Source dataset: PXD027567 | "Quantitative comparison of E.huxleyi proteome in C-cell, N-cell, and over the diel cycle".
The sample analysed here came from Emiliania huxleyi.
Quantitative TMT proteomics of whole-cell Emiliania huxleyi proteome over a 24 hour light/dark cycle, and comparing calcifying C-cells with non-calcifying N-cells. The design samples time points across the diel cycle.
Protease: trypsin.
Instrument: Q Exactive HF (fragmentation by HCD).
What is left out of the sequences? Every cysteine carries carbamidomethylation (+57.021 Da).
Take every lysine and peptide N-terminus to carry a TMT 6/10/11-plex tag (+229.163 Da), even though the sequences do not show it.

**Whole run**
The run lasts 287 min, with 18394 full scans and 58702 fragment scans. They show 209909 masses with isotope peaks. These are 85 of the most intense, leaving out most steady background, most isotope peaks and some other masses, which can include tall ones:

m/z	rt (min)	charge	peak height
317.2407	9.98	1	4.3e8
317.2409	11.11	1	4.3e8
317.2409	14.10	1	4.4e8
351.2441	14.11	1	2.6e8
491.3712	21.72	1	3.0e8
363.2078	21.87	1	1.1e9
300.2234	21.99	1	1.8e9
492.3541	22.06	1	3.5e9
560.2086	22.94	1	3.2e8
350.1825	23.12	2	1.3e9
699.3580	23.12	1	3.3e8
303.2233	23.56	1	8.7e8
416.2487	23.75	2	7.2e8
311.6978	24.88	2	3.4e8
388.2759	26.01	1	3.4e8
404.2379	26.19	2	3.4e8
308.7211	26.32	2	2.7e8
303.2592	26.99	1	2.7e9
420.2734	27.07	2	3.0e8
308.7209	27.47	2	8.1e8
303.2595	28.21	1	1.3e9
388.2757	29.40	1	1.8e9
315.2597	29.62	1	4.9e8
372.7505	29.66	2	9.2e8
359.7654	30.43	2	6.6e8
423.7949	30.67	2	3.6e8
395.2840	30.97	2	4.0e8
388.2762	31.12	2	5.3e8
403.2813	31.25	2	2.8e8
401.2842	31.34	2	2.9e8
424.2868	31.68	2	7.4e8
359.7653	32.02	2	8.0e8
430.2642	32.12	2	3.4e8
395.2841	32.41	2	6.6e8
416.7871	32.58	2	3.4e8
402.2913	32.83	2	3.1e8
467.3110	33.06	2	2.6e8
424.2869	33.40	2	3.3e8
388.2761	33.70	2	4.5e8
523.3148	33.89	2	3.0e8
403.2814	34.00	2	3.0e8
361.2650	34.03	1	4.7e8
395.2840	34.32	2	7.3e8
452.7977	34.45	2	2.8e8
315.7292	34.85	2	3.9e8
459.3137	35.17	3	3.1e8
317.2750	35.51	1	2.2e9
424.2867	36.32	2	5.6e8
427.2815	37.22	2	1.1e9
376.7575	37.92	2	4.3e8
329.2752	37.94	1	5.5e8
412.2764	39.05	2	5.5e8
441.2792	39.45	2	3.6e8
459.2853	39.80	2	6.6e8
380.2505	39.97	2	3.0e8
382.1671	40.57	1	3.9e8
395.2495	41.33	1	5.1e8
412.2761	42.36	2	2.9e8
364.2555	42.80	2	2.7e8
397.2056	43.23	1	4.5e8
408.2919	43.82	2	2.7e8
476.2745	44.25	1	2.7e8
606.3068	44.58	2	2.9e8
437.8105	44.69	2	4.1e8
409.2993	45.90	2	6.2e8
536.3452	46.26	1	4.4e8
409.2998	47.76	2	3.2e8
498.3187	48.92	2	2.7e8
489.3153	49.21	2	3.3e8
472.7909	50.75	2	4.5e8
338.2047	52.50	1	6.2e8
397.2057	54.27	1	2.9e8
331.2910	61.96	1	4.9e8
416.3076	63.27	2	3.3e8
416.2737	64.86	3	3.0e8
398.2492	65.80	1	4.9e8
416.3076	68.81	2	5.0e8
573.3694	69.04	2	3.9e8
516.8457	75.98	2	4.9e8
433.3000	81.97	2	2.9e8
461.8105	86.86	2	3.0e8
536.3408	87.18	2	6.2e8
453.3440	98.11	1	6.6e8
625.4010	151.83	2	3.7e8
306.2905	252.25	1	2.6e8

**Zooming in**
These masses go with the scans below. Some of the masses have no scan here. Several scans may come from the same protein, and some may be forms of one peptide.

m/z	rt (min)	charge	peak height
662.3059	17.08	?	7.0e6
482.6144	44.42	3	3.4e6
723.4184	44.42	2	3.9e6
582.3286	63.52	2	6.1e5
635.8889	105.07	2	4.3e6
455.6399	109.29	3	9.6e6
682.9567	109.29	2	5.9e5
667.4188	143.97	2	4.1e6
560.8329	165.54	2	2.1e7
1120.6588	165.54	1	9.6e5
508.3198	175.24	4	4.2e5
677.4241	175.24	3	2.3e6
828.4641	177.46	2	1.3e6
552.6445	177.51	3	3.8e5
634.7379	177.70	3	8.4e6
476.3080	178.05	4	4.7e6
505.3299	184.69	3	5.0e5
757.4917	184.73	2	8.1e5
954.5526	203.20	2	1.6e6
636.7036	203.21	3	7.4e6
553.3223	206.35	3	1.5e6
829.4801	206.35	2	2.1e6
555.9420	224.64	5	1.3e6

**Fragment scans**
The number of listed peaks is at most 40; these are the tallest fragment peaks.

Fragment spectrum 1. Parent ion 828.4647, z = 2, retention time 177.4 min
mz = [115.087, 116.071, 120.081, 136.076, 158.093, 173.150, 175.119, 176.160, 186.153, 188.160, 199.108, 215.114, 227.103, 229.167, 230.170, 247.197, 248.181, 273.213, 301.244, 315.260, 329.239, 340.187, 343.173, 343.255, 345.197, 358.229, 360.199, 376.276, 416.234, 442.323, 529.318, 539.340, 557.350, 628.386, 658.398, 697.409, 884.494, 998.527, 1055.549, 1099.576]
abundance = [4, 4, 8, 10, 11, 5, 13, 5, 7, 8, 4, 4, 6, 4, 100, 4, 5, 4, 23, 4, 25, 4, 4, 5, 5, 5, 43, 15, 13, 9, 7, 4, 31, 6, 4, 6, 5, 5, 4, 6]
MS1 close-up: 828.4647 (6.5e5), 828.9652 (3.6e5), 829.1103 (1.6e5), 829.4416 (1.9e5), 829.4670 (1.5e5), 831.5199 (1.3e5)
Assignments: [(230.17, "cleaved tag"), (360.20, "y4"), (557.35, "b3"), (329.24, "b1"), (301.24, "a1"), (175.12, "y1"), (158.09, "y1-NH3"), (442.32, "b2"), (227.10, "internal-PE"), (1099.58, "y11"), (884.49, "b6"), (998.53, "y10"), (340.19, "internal-PEL"), (539.34, "b3-H2O"), (658.40, "b4"), (343.17, "y4-NH3"), (215.11, "y2-NH3"), (199.11, "internal-TP")]
Putative IDs:
- VLDTPELLADAGGR (confidence 0.99)
Protein: Uncharacterized protein (EHUX00137_LOCUS46604, A0A7S3X691)

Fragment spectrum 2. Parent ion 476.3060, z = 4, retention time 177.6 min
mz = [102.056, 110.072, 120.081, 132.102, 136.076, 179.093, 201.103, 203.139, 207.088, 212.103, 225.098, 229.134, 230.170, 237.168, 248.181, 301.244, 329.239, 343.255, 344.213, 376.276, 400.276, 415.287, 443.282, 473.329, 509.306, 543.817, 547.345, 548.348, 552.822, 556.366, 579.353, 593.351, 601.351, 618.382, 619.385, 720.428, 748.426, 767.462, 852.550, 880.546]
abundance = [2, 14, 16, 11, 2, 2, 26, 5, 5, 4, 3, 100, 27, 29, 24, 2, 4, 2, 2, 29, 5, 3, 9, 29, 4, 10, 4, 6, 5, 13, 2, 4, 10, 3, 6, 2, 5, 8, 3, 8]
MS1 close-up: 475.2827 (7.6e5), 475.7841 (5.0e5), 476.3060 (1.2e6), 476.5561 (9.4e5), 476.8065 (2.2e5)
Assignments: [(237.17, "y2++"), (376.28, "y1"), (473.33, "y2"), (230.17, "cleaved tag"), (110.07, "immonium H"), (556.37, "b4"), (543.82, "b9-H2O++"), (443.28, "b3"), (880.55, "b7"), (767.46, "b6"), (552.82, "b9++"), (593.35, "b10-H2O++"), (509.31, "b8++"), (415.29, "a3"), (852.55, "a7"), (344.21, "b2")]
Putative IDs:
- GGVLPNIHSVLLPK (confidence 0.99)
Protein: Histone H2A (EMIHUDRAFT_66170, R1DP38)

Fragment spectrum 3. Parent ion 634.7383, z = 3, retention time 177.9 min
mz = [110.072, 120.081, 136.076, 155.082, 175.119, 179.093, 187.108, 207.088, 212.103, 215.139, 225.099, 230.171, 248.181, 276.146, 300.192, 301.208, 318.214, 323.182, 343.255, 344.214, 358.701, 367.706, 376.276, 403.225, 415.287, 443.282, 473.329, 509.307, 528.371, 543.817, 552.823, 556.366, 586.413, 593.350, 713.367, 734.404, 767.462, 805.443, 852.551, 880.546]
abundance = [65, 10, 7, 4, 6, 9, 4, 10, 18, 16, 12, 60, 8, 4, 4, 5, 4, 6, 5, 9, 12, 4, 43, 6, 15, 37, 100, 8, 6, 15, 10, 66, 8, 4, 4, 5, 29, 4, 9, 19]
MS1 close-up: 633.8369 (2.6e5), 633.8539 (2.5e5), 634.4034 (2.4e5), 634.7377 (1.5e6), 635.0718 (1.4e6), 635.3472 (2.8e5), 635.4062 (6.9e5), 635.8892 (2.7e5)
The same neutral mass as scan 2, at another charge and at about the same time. Recurring here: that scan's b3, b4, b6, b7, b8++, b9++, y1 and y2.
Assignments: [(473.33, "y2"), (556.37, "b4"), (110.07, "immonium H"), (230.17, "cleaved tag"), (376.28, "y1"), (443.28, "b3"), (767.46, "b6"), (880.55, "b7"), (212.10, "internal-PN"), (415.29, "a3"), (543.82, "b9-H2O++"), (225.10, "internal-HS"), (552.82, "b9++"), (207.09, "internal-HS-H2O"), (852.55, "a7"), (344.21, "b2"), (509.31, "b8++"), (586.41, "y3"), (528.37, "a4"), (593.35, "b10-H2O++"), (187.11, "internal-SV"), (300.19, "internal-SVL")]
Putative IDs:
- GGVLPNIHSVLLPK (confidence 0.99)
Protein: Histone H2A (EMIHUDRAFT_66170, R1DP38)

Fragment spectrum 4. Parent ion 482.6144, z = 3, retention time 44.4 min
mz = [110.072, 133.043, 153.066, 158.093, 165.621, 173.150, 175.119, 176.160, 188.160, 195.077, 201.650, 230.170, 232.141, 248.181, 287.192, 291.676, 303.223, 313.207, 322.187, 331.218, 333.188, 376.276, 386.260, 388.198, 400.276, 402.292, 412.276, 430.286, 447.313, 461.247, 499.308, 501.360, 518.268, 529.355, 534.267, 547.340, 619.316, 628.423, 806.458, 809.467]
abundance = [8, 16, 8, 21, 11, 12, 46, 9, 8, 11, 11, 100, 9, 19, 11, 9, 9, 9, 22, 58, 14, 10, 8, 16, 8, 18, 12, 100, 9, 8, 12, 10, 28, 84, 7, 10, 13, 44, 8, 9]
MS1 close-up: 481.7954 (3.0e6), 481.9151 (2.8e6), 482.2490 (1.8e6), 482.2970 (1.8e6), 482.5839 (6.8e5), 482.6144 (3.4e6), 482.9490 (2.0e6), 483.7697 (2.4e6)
Assignments: [(230.17, "cleaved tag"), (430.29, "b2"), (529.36, "b3"), (331.22, "b1"), (175.12, "y1"), (628.42, "b4"), (518.27, "y5"), (158.09, "y1-NH3"), (402.29, "a2"), (333.19, "y3"), (619.32, "y6"), (412.28, "b2-H2O"), (501.36, "a3"), (303.22, "a1"), (232.14, "y2"), (461.25, "y4")]
Putative IDs:
- TVVVAGATGQTGR (confidence 0.99)
Protein: NAD(P)-binding domain-containing protein (EHUX00137_LOCUS42243, A0A7S3X2J7)

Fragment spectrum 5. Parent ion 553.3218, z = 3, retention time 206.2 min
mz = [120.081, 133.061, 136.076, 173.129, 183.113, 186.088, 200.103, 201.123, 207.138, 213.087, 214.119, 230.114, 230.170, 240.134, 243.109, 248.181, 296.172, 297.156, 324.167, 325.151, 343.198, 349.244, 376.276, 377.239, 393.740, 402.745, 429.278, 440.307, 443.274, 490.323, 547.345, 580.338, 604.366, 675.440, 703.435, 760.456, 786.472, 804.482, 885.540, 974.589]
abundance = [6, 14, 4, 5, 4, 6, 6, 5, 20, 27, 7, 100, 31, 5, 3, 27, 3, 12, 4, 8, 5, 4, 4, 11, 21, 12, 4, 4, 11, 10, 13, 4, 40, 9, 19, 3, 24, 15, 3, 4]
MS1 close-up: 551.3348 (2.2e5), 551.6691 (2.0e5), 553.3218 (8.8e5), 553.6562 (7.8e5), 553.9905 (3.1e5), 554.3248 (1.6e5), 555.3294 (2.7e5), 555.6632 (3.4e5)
Assignments: [(230.11, "y2"), (604.37, "b4"), (230.17, "cleaved tag"), (213.09, "y2-NH3"), (786.47, "b6-H2O"), (703.44, "b5"), (804.48, "b6"), (133.06, "y1"), (547.35, "b3"), (377.24, "b1"), (490.32, "b2"), (675.44, "a5"), (214.12, "internal-GGV"), (120.08, "immonium F"), (200.10, "internal-AQ"), (186.09, "internal-QG"), (173.13, "internal-VT-CO"), (343.20, "y3"), (201.12, "internal-VT"), (974.59, "b8"), (183.11, "internal-VT-H2O"), (349.24, "a1"), (885.54, "b7-H2O"), (243.11, "internal-QGG")]
Putative IDs:
- FLGGVTVAQGGVLPN (confidence 0.99)
Protein: Histone H2A (EMIHUDRAFT_66170, R1DP38)

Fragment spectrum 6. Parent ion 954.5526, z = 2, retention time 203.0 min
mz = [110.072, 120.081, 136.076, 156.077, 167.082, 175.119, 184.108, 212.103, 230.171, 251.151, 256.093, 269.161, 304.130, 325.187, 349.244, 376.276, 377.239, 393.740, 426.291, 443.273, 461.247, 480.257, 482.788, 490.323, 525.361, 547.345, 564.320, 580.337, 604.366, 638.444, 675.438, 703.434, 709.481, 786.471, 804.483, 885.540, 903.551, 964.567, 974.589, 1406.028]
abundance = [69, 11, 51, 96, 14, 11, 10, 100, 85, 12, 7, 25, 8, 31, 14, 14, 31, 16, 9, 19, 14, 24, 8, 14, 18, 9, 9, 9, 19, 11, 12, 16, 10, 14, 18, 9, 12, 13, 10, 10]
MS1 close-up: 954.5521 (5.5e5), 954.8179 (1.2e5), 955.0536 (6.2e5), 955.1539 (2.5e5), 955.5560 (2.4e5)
Compared with scan 5, the neutral mass is about 250.15 Da heavier. Recurring here: scan 5's b1, b2, b3, b4, b5, b6 and b8. Moved by the same mass: that scan's y2 to 480.26 (y4 here).
Assignments: [(212.10, "internal-PN"), (156.08, "y1"), (230.17, "cleaved tag"), (110.07, "immonium H"), (377.24, "b1"), (325.19, "internal-LPN"), (269.16, "y2"), (480.26, "y4"), (604.37, "b4"), (804.48, "b6"), (703.43, "b5"), (490.32, "b2"), (349.24, "a1"), (786.47, "b6-H2O"), (251.15, "y2-H2O"), (675.44, "a5"), (903.55, "b7"), (120.08, "immonium F"), (974.59, "b8"), (184.11, "internal-PN-CO"), (547.35, "b3"), (885.54, "b7-H2O")]
Putative IDs:
- FLGGVTVAQGGVLPNIH (confidence 0.99)
Protein: Histone H2A (EMIHUDRAFT_66170, R1DP38)

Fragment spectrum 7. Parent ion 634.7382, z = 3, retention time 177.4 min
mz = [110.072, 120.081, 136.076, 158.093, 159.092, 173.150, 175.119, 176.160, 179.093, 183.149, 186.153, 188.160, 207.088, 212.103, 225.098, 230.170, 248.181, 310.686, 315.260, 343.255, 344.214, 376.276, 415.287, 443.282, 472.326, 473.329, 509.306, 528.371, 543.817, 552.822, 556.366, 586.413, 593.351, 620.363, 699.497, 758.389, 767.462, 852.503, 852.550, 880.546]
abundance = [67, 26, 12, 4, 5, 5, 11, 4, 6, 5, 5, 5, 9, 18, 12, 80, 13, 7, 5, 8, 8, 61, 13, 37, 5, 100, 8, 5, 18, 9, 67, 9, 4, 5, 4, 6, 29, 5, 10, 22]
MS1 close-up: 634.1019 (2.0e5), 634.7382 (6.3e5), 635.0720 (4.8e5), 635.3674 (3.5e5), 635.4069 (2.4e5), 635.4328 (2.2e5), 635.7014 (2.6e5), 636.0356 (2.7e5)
Same precursor as scan 3. Recurring here: scan 3's b4, b6, b7, b8++, b9++, y1, y2 and y3.
Assignments: [(473.33, "y2"), (230.17, "cleaved tag"), (110.07, "immonium H"), (556.37, "b4"), (376.28, "y1"), (443.28, "b3"), (767.46, "b6"), (880.55, "b7"), (543.82, "b9-H2O++"), (212.10, "internal-PN"), (415.29, "a3"), (225.10, "internal-HS"), (852.55, "a7"), (552.82, "b9++"), (586.41, "y3"), (207.09, "internal-HS-H2O"), (509.31, "b8++"), (344.21, "b2"), (528.37, "a4"), (699.50, "y4"), (593.35, "b10-H2O++")]
Putative IDs:
- GGVLPNIHSVLLPK (confidence 0.99)
Protein: Histone H2A (EMIHUDRAFT_66170, R1DP38)

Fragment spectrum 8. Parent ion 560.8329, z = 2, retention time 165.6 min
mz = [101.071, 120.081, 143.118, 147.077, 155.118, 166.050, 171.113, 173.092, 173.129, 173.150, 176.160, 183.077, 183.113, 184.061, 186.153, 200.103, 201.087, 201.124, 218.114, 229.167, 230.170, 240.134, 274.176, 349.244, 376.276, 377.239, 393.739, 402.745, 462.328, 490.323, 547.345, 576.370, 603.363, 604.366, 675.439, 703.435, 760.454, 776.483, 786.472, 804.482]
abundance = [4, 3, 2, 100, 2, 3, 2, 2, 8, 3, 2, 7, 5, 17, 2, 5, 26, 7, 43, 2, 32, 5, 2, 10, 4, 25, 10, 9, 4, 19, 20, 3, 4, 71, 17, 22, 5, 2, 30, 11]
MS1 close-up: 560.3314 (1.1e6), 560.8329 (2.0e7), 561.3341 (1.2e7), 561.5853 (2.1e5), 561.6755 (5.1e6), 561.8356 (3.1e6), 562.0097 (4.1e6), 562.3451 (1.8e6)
Compared with scan 5, the neutral mass is about 537.29 Da lighter. Shared peaks include scan 5's b1, b2, b3, b4, b5 and b6.
Assignments: [(147.08, "y1"), (604.37, "b4"), (218.11, "y2"), (230.17, "cleaved tag"), (786.47, "b6-H2O"), (201.09, "y2-NH3"), (377.24, "b1"), (703.44, "b5"), (547.35, "b3"), (490.32, "b2"), (675.44, "a5"), (804.48, "b6"), (349.24, "a1"), (173.13, "internal-VT-CO"), (201.12, "internal-VT"), (183.11, "internal-VT-H2O"), (200.10, "y2-H2O"), (101.07, "immonium Q"), (462.33, "a2"), (576.37, "a4"), (120.08, "immonium F"), (143.12, "internal-LG-CO"), (171.11, "internal-LG"), (776.48, "a6")]
Putative IDs:
- FLGGVTVAQ (confidence 0.99)
Protein: Histone H2A (EMIHUDRAFT_66170, R1DP38)

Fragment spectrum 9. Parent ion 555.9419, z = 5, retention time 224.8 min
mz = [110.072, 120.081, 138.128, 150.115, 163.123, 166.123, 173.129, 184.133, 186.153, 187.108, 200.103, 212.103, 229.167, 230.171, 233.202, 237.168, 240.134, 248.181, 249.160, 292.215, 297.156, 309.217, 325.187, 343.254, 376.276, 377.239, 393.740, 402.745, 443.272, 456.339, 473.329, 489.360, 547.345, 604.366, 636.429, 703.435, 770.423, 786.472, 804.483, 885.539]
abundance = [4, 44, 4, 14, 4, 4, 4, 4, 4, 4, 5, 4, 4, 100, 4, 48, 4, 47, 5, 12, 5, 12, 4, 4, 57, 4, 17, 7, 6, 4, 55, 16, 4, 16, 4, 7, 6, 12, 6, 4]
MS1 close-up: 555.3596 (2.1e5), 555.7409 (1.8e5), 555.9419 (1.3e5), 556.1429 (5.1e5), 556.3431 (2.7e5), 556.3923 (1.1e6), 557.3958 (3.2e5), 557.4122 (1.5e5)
Assignments: [(230.17, "cleaved tag"), (376.28, "y1"), (473.33, "y2"), (237.17, "y2++"), (120.08, "immonium F"), (604.37, "b4"), (786.47, "b6-H2O"), (703.44, "b5"), (804.48, "b6"), (200.10, "internal-AQ"), (110.07, "immonium H"), (325.19, "internal-LPN"), (187.11, "internal-SV"), (377.24, "b1"), (547.35, "b3"), (212.10, "internal-PN"), (885.54, "b7-H2O")]
Putative IDs:
- FLGGVTVAQGGVLPNIHSVLLPK as its M+1 isotope (confidence 0.90)
Protein: Histone H2A (EMIHUDRAFT_66170, R1DP38)

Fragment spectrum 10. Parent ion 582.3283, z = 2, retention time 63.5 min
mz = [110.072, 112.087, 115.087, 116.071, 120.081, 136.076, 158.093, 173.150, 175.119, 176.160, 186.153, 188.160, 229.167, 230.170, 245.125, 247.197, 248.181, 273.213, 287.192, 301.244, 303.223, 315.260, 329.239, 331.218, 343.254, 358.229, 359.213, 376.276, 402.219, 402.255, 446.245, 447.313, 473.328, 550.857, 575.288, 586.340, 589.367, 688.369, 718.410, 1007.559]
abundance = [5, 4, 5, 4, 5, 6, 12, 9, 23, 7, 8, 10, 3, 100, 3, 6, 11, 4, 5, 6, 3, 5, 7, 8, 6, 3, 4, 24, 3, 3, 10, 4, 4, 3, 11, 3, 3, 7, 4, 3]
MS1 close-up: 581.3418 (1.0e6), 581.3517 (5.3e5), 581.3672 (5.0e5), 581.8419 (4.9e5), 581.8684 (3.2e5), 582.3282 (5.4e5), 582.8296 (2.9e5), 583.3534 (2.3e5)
Assignments: [(230.17, "cleaved tag"), (175.12, "y1"), (158.09, "y1-NH3"), (575.29, "b3"), (446.25, "b2"), (331.22, "b1"), (688.37, "b4"), (718.41, "y6"), (112.09, "immonium R-NH3"), (245.13, "y2-NH3"), (303.22, "a1"), (589.37, "y5")]
Putative IDs:
- TDELLTSR (confidence 0.99)
Protein: mannitol 2-dehydrogenase (EMIHUDRAFT_469450, R1CL55)

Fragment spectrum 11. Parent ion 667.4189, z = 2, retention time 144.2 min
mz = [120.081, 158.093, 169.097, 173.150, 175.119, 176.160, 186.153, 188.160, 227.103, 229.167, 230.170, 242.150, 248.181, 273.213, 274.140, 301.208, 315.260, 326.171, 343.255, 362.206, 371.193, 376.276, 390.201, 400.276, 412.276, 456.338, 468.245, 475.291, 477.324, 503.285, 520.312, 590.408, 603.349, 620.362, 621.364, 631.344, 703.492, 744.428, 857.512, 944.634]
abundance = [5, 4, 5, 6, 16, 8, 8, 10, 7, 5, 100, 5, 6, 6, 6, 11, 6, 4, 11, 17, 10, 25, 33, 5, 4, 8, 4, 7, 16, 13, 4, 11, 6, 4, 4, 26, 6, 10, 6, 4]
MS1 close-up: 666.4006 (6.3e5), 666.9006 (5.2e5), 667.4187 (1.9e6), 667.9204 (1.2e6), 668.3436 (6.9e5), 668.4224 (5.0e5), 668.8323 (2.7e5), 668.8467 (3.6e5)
Assignments: [(230.17, "cleaved tag"), (390.20, "b1"), (631.34, "b3"), (376.28, "y1"), (362.21, "a1"), (477.32, "y2"), (503.29, "b2"), (590.41, "y3"), (744.43, "b4"), (475.29, "a2"), (857.51, "b5"), (703.49, "y4"), (603.35, "a3"), (242.15, "internal-LQ"), (944.63, "y6")]
Putative IDs:
- CLQLLTK (confidence 0.99)
Protein: NAD(P)-binding domain-containing protein (EHUX00137_LOCUS42243, A0A7S3X2J7)

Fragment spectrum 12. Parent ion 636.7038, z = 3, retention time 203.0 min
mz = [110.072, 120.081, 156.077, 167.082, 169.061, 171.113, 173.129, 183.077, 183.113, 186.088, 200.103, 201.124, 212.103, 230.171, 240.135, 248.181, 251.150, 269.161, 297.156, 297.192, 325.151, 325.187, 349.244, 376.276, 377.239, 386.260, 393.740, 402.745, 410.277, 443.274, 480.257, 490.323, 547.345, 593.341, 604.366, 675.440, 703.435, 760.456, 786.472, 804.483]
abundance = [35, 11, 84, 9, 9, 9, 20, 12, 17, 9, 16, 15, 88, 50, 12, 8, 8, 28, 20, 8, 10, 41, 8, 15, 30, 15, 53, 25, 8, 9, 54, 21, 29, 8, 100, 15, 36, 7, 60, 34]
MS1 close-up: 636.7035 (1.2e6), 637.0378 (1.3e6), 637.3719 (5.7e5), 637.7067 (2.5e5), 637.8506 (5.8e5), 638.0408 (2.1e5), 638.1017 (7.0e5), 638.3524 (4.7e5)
The same neutral mass as scan 6, at another charge and at about the same time. Recurring here: that scan's b2, b3, b4, b5, b6, y1, y2 and y4.
Assignments: [(604.37, "b4"), (212.10, "internal-PN"), (156.08, "y1"), (786.47, "b6-H2O"), (480.26, "y4"), (230.17, "cleaved tag"), (325.19, "internal-LPN"), (703.44, "b5"), (110.07, "immonium H"), (804.48, "b6"), (377.24, "b1"), (547.35, "b3"), (269.16, "y2"), (490.32, "b2"), (173.13, "internal-VT-CO"), (183.11, "internal-VT-H2O"), (200.10, "internal-AQ"), (675.44, "a5"), (201.12, "internal-VT"), (120.08, "immonium F"), (186.09, "internal-QG"), (171.11, "internal-LG"), (593.34, "y5"), (251.15, "y2-H2O"), (349.24, "a1")]
Putative IDs:
- FLGGVTVAQGGVLPNIH (confidence 0.99)
Protein: Histone H2A (EMIHUDRAFT_66170, R1DP38)

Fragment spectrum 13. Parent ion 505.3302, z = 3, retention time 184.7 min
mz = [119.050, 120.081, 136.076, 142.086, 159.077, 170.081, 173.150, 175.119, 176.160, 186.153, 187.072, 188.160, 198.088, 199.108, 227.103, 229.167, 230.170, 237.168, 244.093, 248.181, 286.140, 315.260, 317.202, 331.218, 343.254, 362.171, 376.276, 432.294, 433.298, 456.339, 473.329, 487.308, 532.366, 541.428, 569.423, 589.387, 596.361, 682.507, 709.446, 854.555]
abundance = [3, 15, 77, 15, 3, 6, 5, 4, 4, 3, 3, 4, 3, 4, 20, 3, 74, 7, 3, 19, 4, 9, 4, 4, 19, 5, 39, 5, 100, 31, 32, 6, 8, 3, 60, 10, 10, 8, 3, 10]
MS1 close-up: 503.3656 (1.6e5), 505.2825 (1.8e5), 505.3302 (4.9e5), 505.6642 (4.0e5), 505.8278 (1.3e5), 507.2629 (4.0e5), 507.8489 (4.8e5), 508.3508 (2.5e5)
Assignments: [(433.30, "y2"), (230.17, "cleaved tag"), (569.42, "b3"), (376.28, "y1"), (456.34, "b2"), (343.25, "b1"), (589.39, "y4"), (854.56, "b6"), (315.26, "a1"), (682.51, "b4"), (532.37, "y3"), (286.14, "internal-IGD"), (187.07, "internal-DA"), (159.08, "internal-DA-CO"), (541.43, "a3"), (244.09, "internal-GDA")]
Putative IDs:
- ILLIGDAGVGK (confidence 0.99)
Protein: Uncharacterized protein (EHUX00137_LOCUS46604, A0A7S3X691)

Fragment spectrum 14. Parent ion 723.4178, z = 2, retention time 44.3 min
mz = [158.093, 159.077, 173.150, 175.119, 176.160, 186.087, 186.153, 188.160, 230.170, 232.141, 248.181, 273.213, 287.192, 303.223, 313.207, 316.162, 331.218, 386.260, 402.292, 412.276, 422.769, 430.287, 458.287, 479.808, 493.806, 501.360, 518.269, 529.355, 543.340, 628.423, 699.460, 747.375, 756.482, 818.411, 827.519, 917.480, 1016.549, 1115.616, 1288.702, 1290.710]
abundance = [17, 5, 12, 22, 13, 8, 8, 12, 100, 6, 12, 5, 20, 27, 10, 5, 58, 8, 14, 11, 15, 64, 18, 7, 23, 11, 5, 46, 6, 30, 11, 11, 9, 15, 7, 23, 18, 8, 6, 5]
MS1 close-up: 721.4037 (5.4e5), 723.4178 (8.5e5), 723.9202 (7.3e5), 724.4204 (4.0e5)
The same neutral mass as scan 4, at another charge and at about the same time. Recurring here: scan 4's b1, b2, b3, b4, y1, y2 and y5.
Assignments: [(230.17, "cleaved tag"), (430.29, "b2"), (331.22, "b1"), (529.36, "b3"), (628.42, "b4"), (303.22, "a1"), (917.48, "y10"), (175.12, "y1"), (1016.55, "y11"), (158.09, "y1-NH3"), (818.41, "y9"), (402.29, "a2"), (747.38, "y8"), (501.36, "a3"), (412.28, "b2-H2O"), (699.46, "b5"), (756.48, "b6"), (1115.62, "y12"), (186.09, "internal-GQ"), (827.52, "b7"), (232.14, "y2"), (159.08, "internal-TG"), (518.27, "y5"), (316.16, "y3-NH3")]
Putative IDs:
- TVVVAGATGQTGR (confidence 0.99)
Protein: NAD(P)-binding domain-containing protein (EHUX00137_LOCUS42243, A0A7S3X2J7)

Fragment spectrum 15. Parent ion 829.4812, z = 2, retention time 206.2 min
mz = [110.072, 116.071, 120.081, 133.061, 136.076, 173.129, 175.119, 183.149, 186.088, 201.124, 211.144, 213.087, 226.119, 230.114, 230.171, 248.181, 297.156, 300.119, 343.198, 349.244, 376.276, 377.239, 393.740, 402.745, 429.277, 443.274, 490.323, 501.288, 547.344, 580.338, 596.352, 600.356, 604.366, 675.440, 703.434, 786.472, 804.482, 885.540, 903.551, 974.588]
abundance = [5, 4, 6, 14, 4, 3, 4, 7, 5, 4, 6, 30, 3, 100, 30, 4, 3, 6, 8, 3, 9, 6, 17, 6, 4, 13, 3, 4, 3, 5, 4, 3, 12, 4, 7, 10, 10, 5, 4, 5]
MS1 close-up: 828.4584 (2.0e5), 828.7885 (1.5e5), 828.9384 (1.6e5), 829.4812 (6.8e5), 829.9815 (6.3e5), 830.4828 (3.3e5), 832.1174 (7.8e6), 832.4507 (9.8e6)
Same neutral mass as scan 5, at another charge and at about the same time. Shared peaks include scan 5's b3, b4, b5, b6, b8, y1, y2 and y3.
Assignments: [(230.11, "y2"), (230.17, "cleaved tag"), (213.09, "y2-NH3"), (133.06, "y1"), (604.37, "b4"), (786.47, "b6-H2O"), (804.48, "b6"), (343.20, "y3"), (703.43, "b5"), (183.15, "internal-LP-CO"), (120.08, "immonium F"), (211.14, "internal-LP"), (377.24, "b1"), (974.59, "b8"), (885.54, "b7-H2O"), (186.09, "internal-QG"), (903.55, "b7"), (675.44, "a5"), (201.12, "internal-VT"), (547.34, "b3"), (490.32, "b2"), (349.24, "a1"), (173.13, "internal-VT-CO")]
Putative IDs:
- FLGGVTVAQGGVLPN (confidence 0.99)
Protein: Histone H2A (EMIHUDRAFT_66170, R1DP38)

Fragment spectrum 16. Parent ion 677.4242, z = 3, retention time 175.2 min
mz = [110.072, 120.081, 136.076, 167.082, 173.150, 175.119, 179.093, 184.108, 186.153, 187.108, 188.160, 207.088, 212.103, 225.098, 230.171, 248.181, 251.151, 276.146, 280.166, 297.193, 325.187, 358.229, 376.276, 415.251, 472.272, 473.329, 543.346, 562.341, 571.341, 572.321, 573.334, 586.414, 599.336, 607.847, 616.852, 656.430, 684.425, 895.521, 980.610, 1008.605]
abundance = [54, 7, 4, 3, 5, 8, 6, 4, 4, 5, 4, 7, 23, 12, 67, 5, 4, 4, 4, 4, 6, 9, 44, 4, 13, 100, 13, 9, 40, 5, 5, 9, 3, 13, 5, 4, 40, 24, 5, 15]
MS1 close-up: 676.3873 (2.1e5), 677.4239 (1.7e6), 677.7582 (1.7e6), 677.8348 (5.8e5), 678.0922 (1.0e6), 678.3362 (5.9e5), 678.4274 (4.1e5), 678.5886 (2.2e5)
Compared with scan 2, the neutral mass is about 128.06 Da heavier. The peaks in common include that scan's y1 and y2. Moved by the same mass: that scan's b2 to 472.27 (b3 here), b3 to 571.34 (b4 here), b4 to 684.43 (b5 here), b6 to 895.52 (b7 here), b7 to 1008.61 (b8 here).
Assignments: [(473.33, "y2"), (230.17, "cleaved tag"), (110.07, "immonium H"), (376.28, "y1"), (684.43, "b5"), (571.34, "b4"), (895.52, "b7"), (212.10, "internal-PN"), (1008.61, "b8"), (472.27, "b3"), (543.35, "a4"), (607.85, "b10-H2O++"), (225.10, "internal-HS"), (358.23, "b1"), (586.41, "y3"), (207.09, "internal-HS-H2O"), (325.19, "internal-LPN"), (980.61, "a8"), (187.11, "internal-SV"), (616.85, "b10++"), (573.33, "b9++"), (656.43, "a5"), (251.15, "internal-IH"), (415.25, "b2"), (184.11, "internal-PN-CO")]
Putative IDs:
- QGGVLPNIHSVLLPK (confidence 0.99)
Protein: Histone H2A (EMIHUDRAFT_66170, R1DP38)

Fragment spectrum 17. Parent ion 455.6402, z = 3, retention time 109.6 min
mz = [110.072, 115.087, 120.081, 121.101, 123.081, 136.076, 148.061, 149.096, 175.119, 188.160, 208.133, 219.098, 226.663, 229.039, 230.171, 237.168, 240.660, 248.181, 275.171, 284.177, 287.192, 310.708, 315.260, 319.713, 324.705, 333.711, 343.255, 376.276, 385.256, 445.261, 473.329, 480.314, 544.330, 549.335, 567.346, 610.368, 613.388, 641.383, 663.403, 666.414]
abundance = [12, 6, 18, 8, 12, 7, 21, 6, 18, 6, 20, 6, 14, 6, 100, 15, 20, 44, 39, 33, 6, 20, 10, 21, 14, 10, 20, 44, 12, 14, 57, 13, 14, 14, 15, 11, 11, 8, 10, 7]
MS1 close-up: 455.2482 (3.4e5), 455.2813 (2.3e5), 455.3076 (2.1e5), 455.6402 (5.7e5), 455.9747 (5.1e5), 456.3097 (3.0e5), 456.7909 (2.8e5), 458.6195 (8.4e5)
Against scan 7, the neutral mass is about 537.29 Da lighter. Shared peaks include scan 7's y1 and y2. Shifted by that mass, divided by the ion's charge: that scan's b7 to 343.26 (b1 here), b8++ to 240.66 (b2++ here), b9++ to 284.18 (b3++ here).
Assignments: [(230.17, "cleaved tag"), (473.33, "y2"), (376.28, "y1"), (275.17, "b3-H2O++"), (284.18, "b3++"), (240.66, "b2++"), (343.26, "b1"), (237.17, "y2++"), (567.35, "b3"), (549.34, "b3-H2O"), (324.71, "b4-H2O++"), (480.31, "b2"), (110.07, "immonium H"), (333.71, "b4++"), (315.26, "a1"), (666.41, "b4")]
Putative IDs:
- IHSVLLPK (confidence 0.98)
Protein: Histone H2A (EMIHUDRAFT_66170, R1DP38)

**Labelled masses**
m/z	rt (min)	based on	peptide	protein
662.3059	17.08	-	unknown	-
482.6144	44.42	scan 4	TVVVAGATGQTGR	NAD(P)-binding domain-containing protein (A0A7S3X2J7)
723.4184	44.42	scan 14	TVVVAGATGQTGR	NAD(P)-binding domain-containing protein (A0A7S3X2J7)
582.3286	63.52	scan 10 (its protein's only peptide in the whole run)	TDELLTSR	mannitol 2-dehydrogenase (R1CL55) (rests on one peptide)
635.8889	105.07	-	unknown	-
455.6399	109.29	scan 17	IHSVLLPK	Histone H2A (R1DP38)
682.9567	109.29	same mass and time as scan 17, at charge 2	IHSVLLPK	Histone H2A (R1DP38)
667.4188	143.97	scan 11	CLQLLTK	NAD(P)-binding domain-containing protein (A0A7S3X2J7)
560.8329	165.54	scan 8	FLGGVTVAQ	Histone H2A (R1DP38)
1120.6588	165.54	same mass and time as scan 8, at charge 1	FLGGVTVAQ	Histone H2A (R1DP38)
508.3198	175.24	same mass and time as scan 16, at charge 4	QGGVLPNIHSVLLPK	Histone H2A (R1DP38)
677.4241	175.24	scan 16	QGGVLPNIHSVLLPK	Histone H2A (R1DP38)
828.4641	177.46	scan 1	VLDTPELLADAGGR	Uncharacterized protein (A0A7S3X691)
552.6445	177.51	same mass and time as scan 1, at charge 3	VLDTPELLADAGGR	Uncharacterized protein (A0A7S3X691)
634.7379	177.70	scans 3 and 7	GGVLPNIHSVLLPK	Histone H2A (R1DP38)
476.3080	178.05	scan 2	GGVLPNIHSVLLPK	Histone H2A (R1DP38)
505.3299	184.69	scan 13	ILLIGDAGVGK	Uncharacterized protein (A0A7S3X691)
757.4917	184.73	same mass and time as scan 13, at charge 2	ILLIGDAGVGK	Uncharacterized protein (A0A7S3X691)
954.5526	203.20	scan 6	FLGGVTVAQGGVLPNIH	Histone H2A (R1DP38)
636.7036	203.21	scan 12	FLGGVTVAQGGVLPNIH	Histone H2A (R1DP38)
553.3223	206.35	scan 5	FLGGVTVAQGGVLPN	Histone H2A (R1DP38)
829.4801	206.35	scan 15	FLGGVTVAQGGVLPN	Histone H2A (R1DP38)
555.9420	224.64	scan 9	FLGGVTVAQGGVLPNIHSVLLPK as its M+1 isotope	Histone H2A (R1DP38)

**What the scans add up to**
- Scans 1 and 13: 2 peptides of Uncharacterized protein (EHUX00137_LOCUS46604, A0A7S3X691). These scans cover residues 23-33 and 181-194 of its 213 residues.
- Scans 2, 3, 5, 6, 7, 8, 9, 12, 15, 16 and 17: 7 peptides of Histone H2A (EMIHUDRAFT_66170, R1DP38). These scans cover residues 95-117 of its 123 residues.
- Scans 4, 11 and 14: 2 peptides of NAD(P)-binding domain-containing protein (EHUX00137_LOCUS42243, A0A7S3X2J7). These scans cover residues 93-105 and 107-113 of its 344 residues.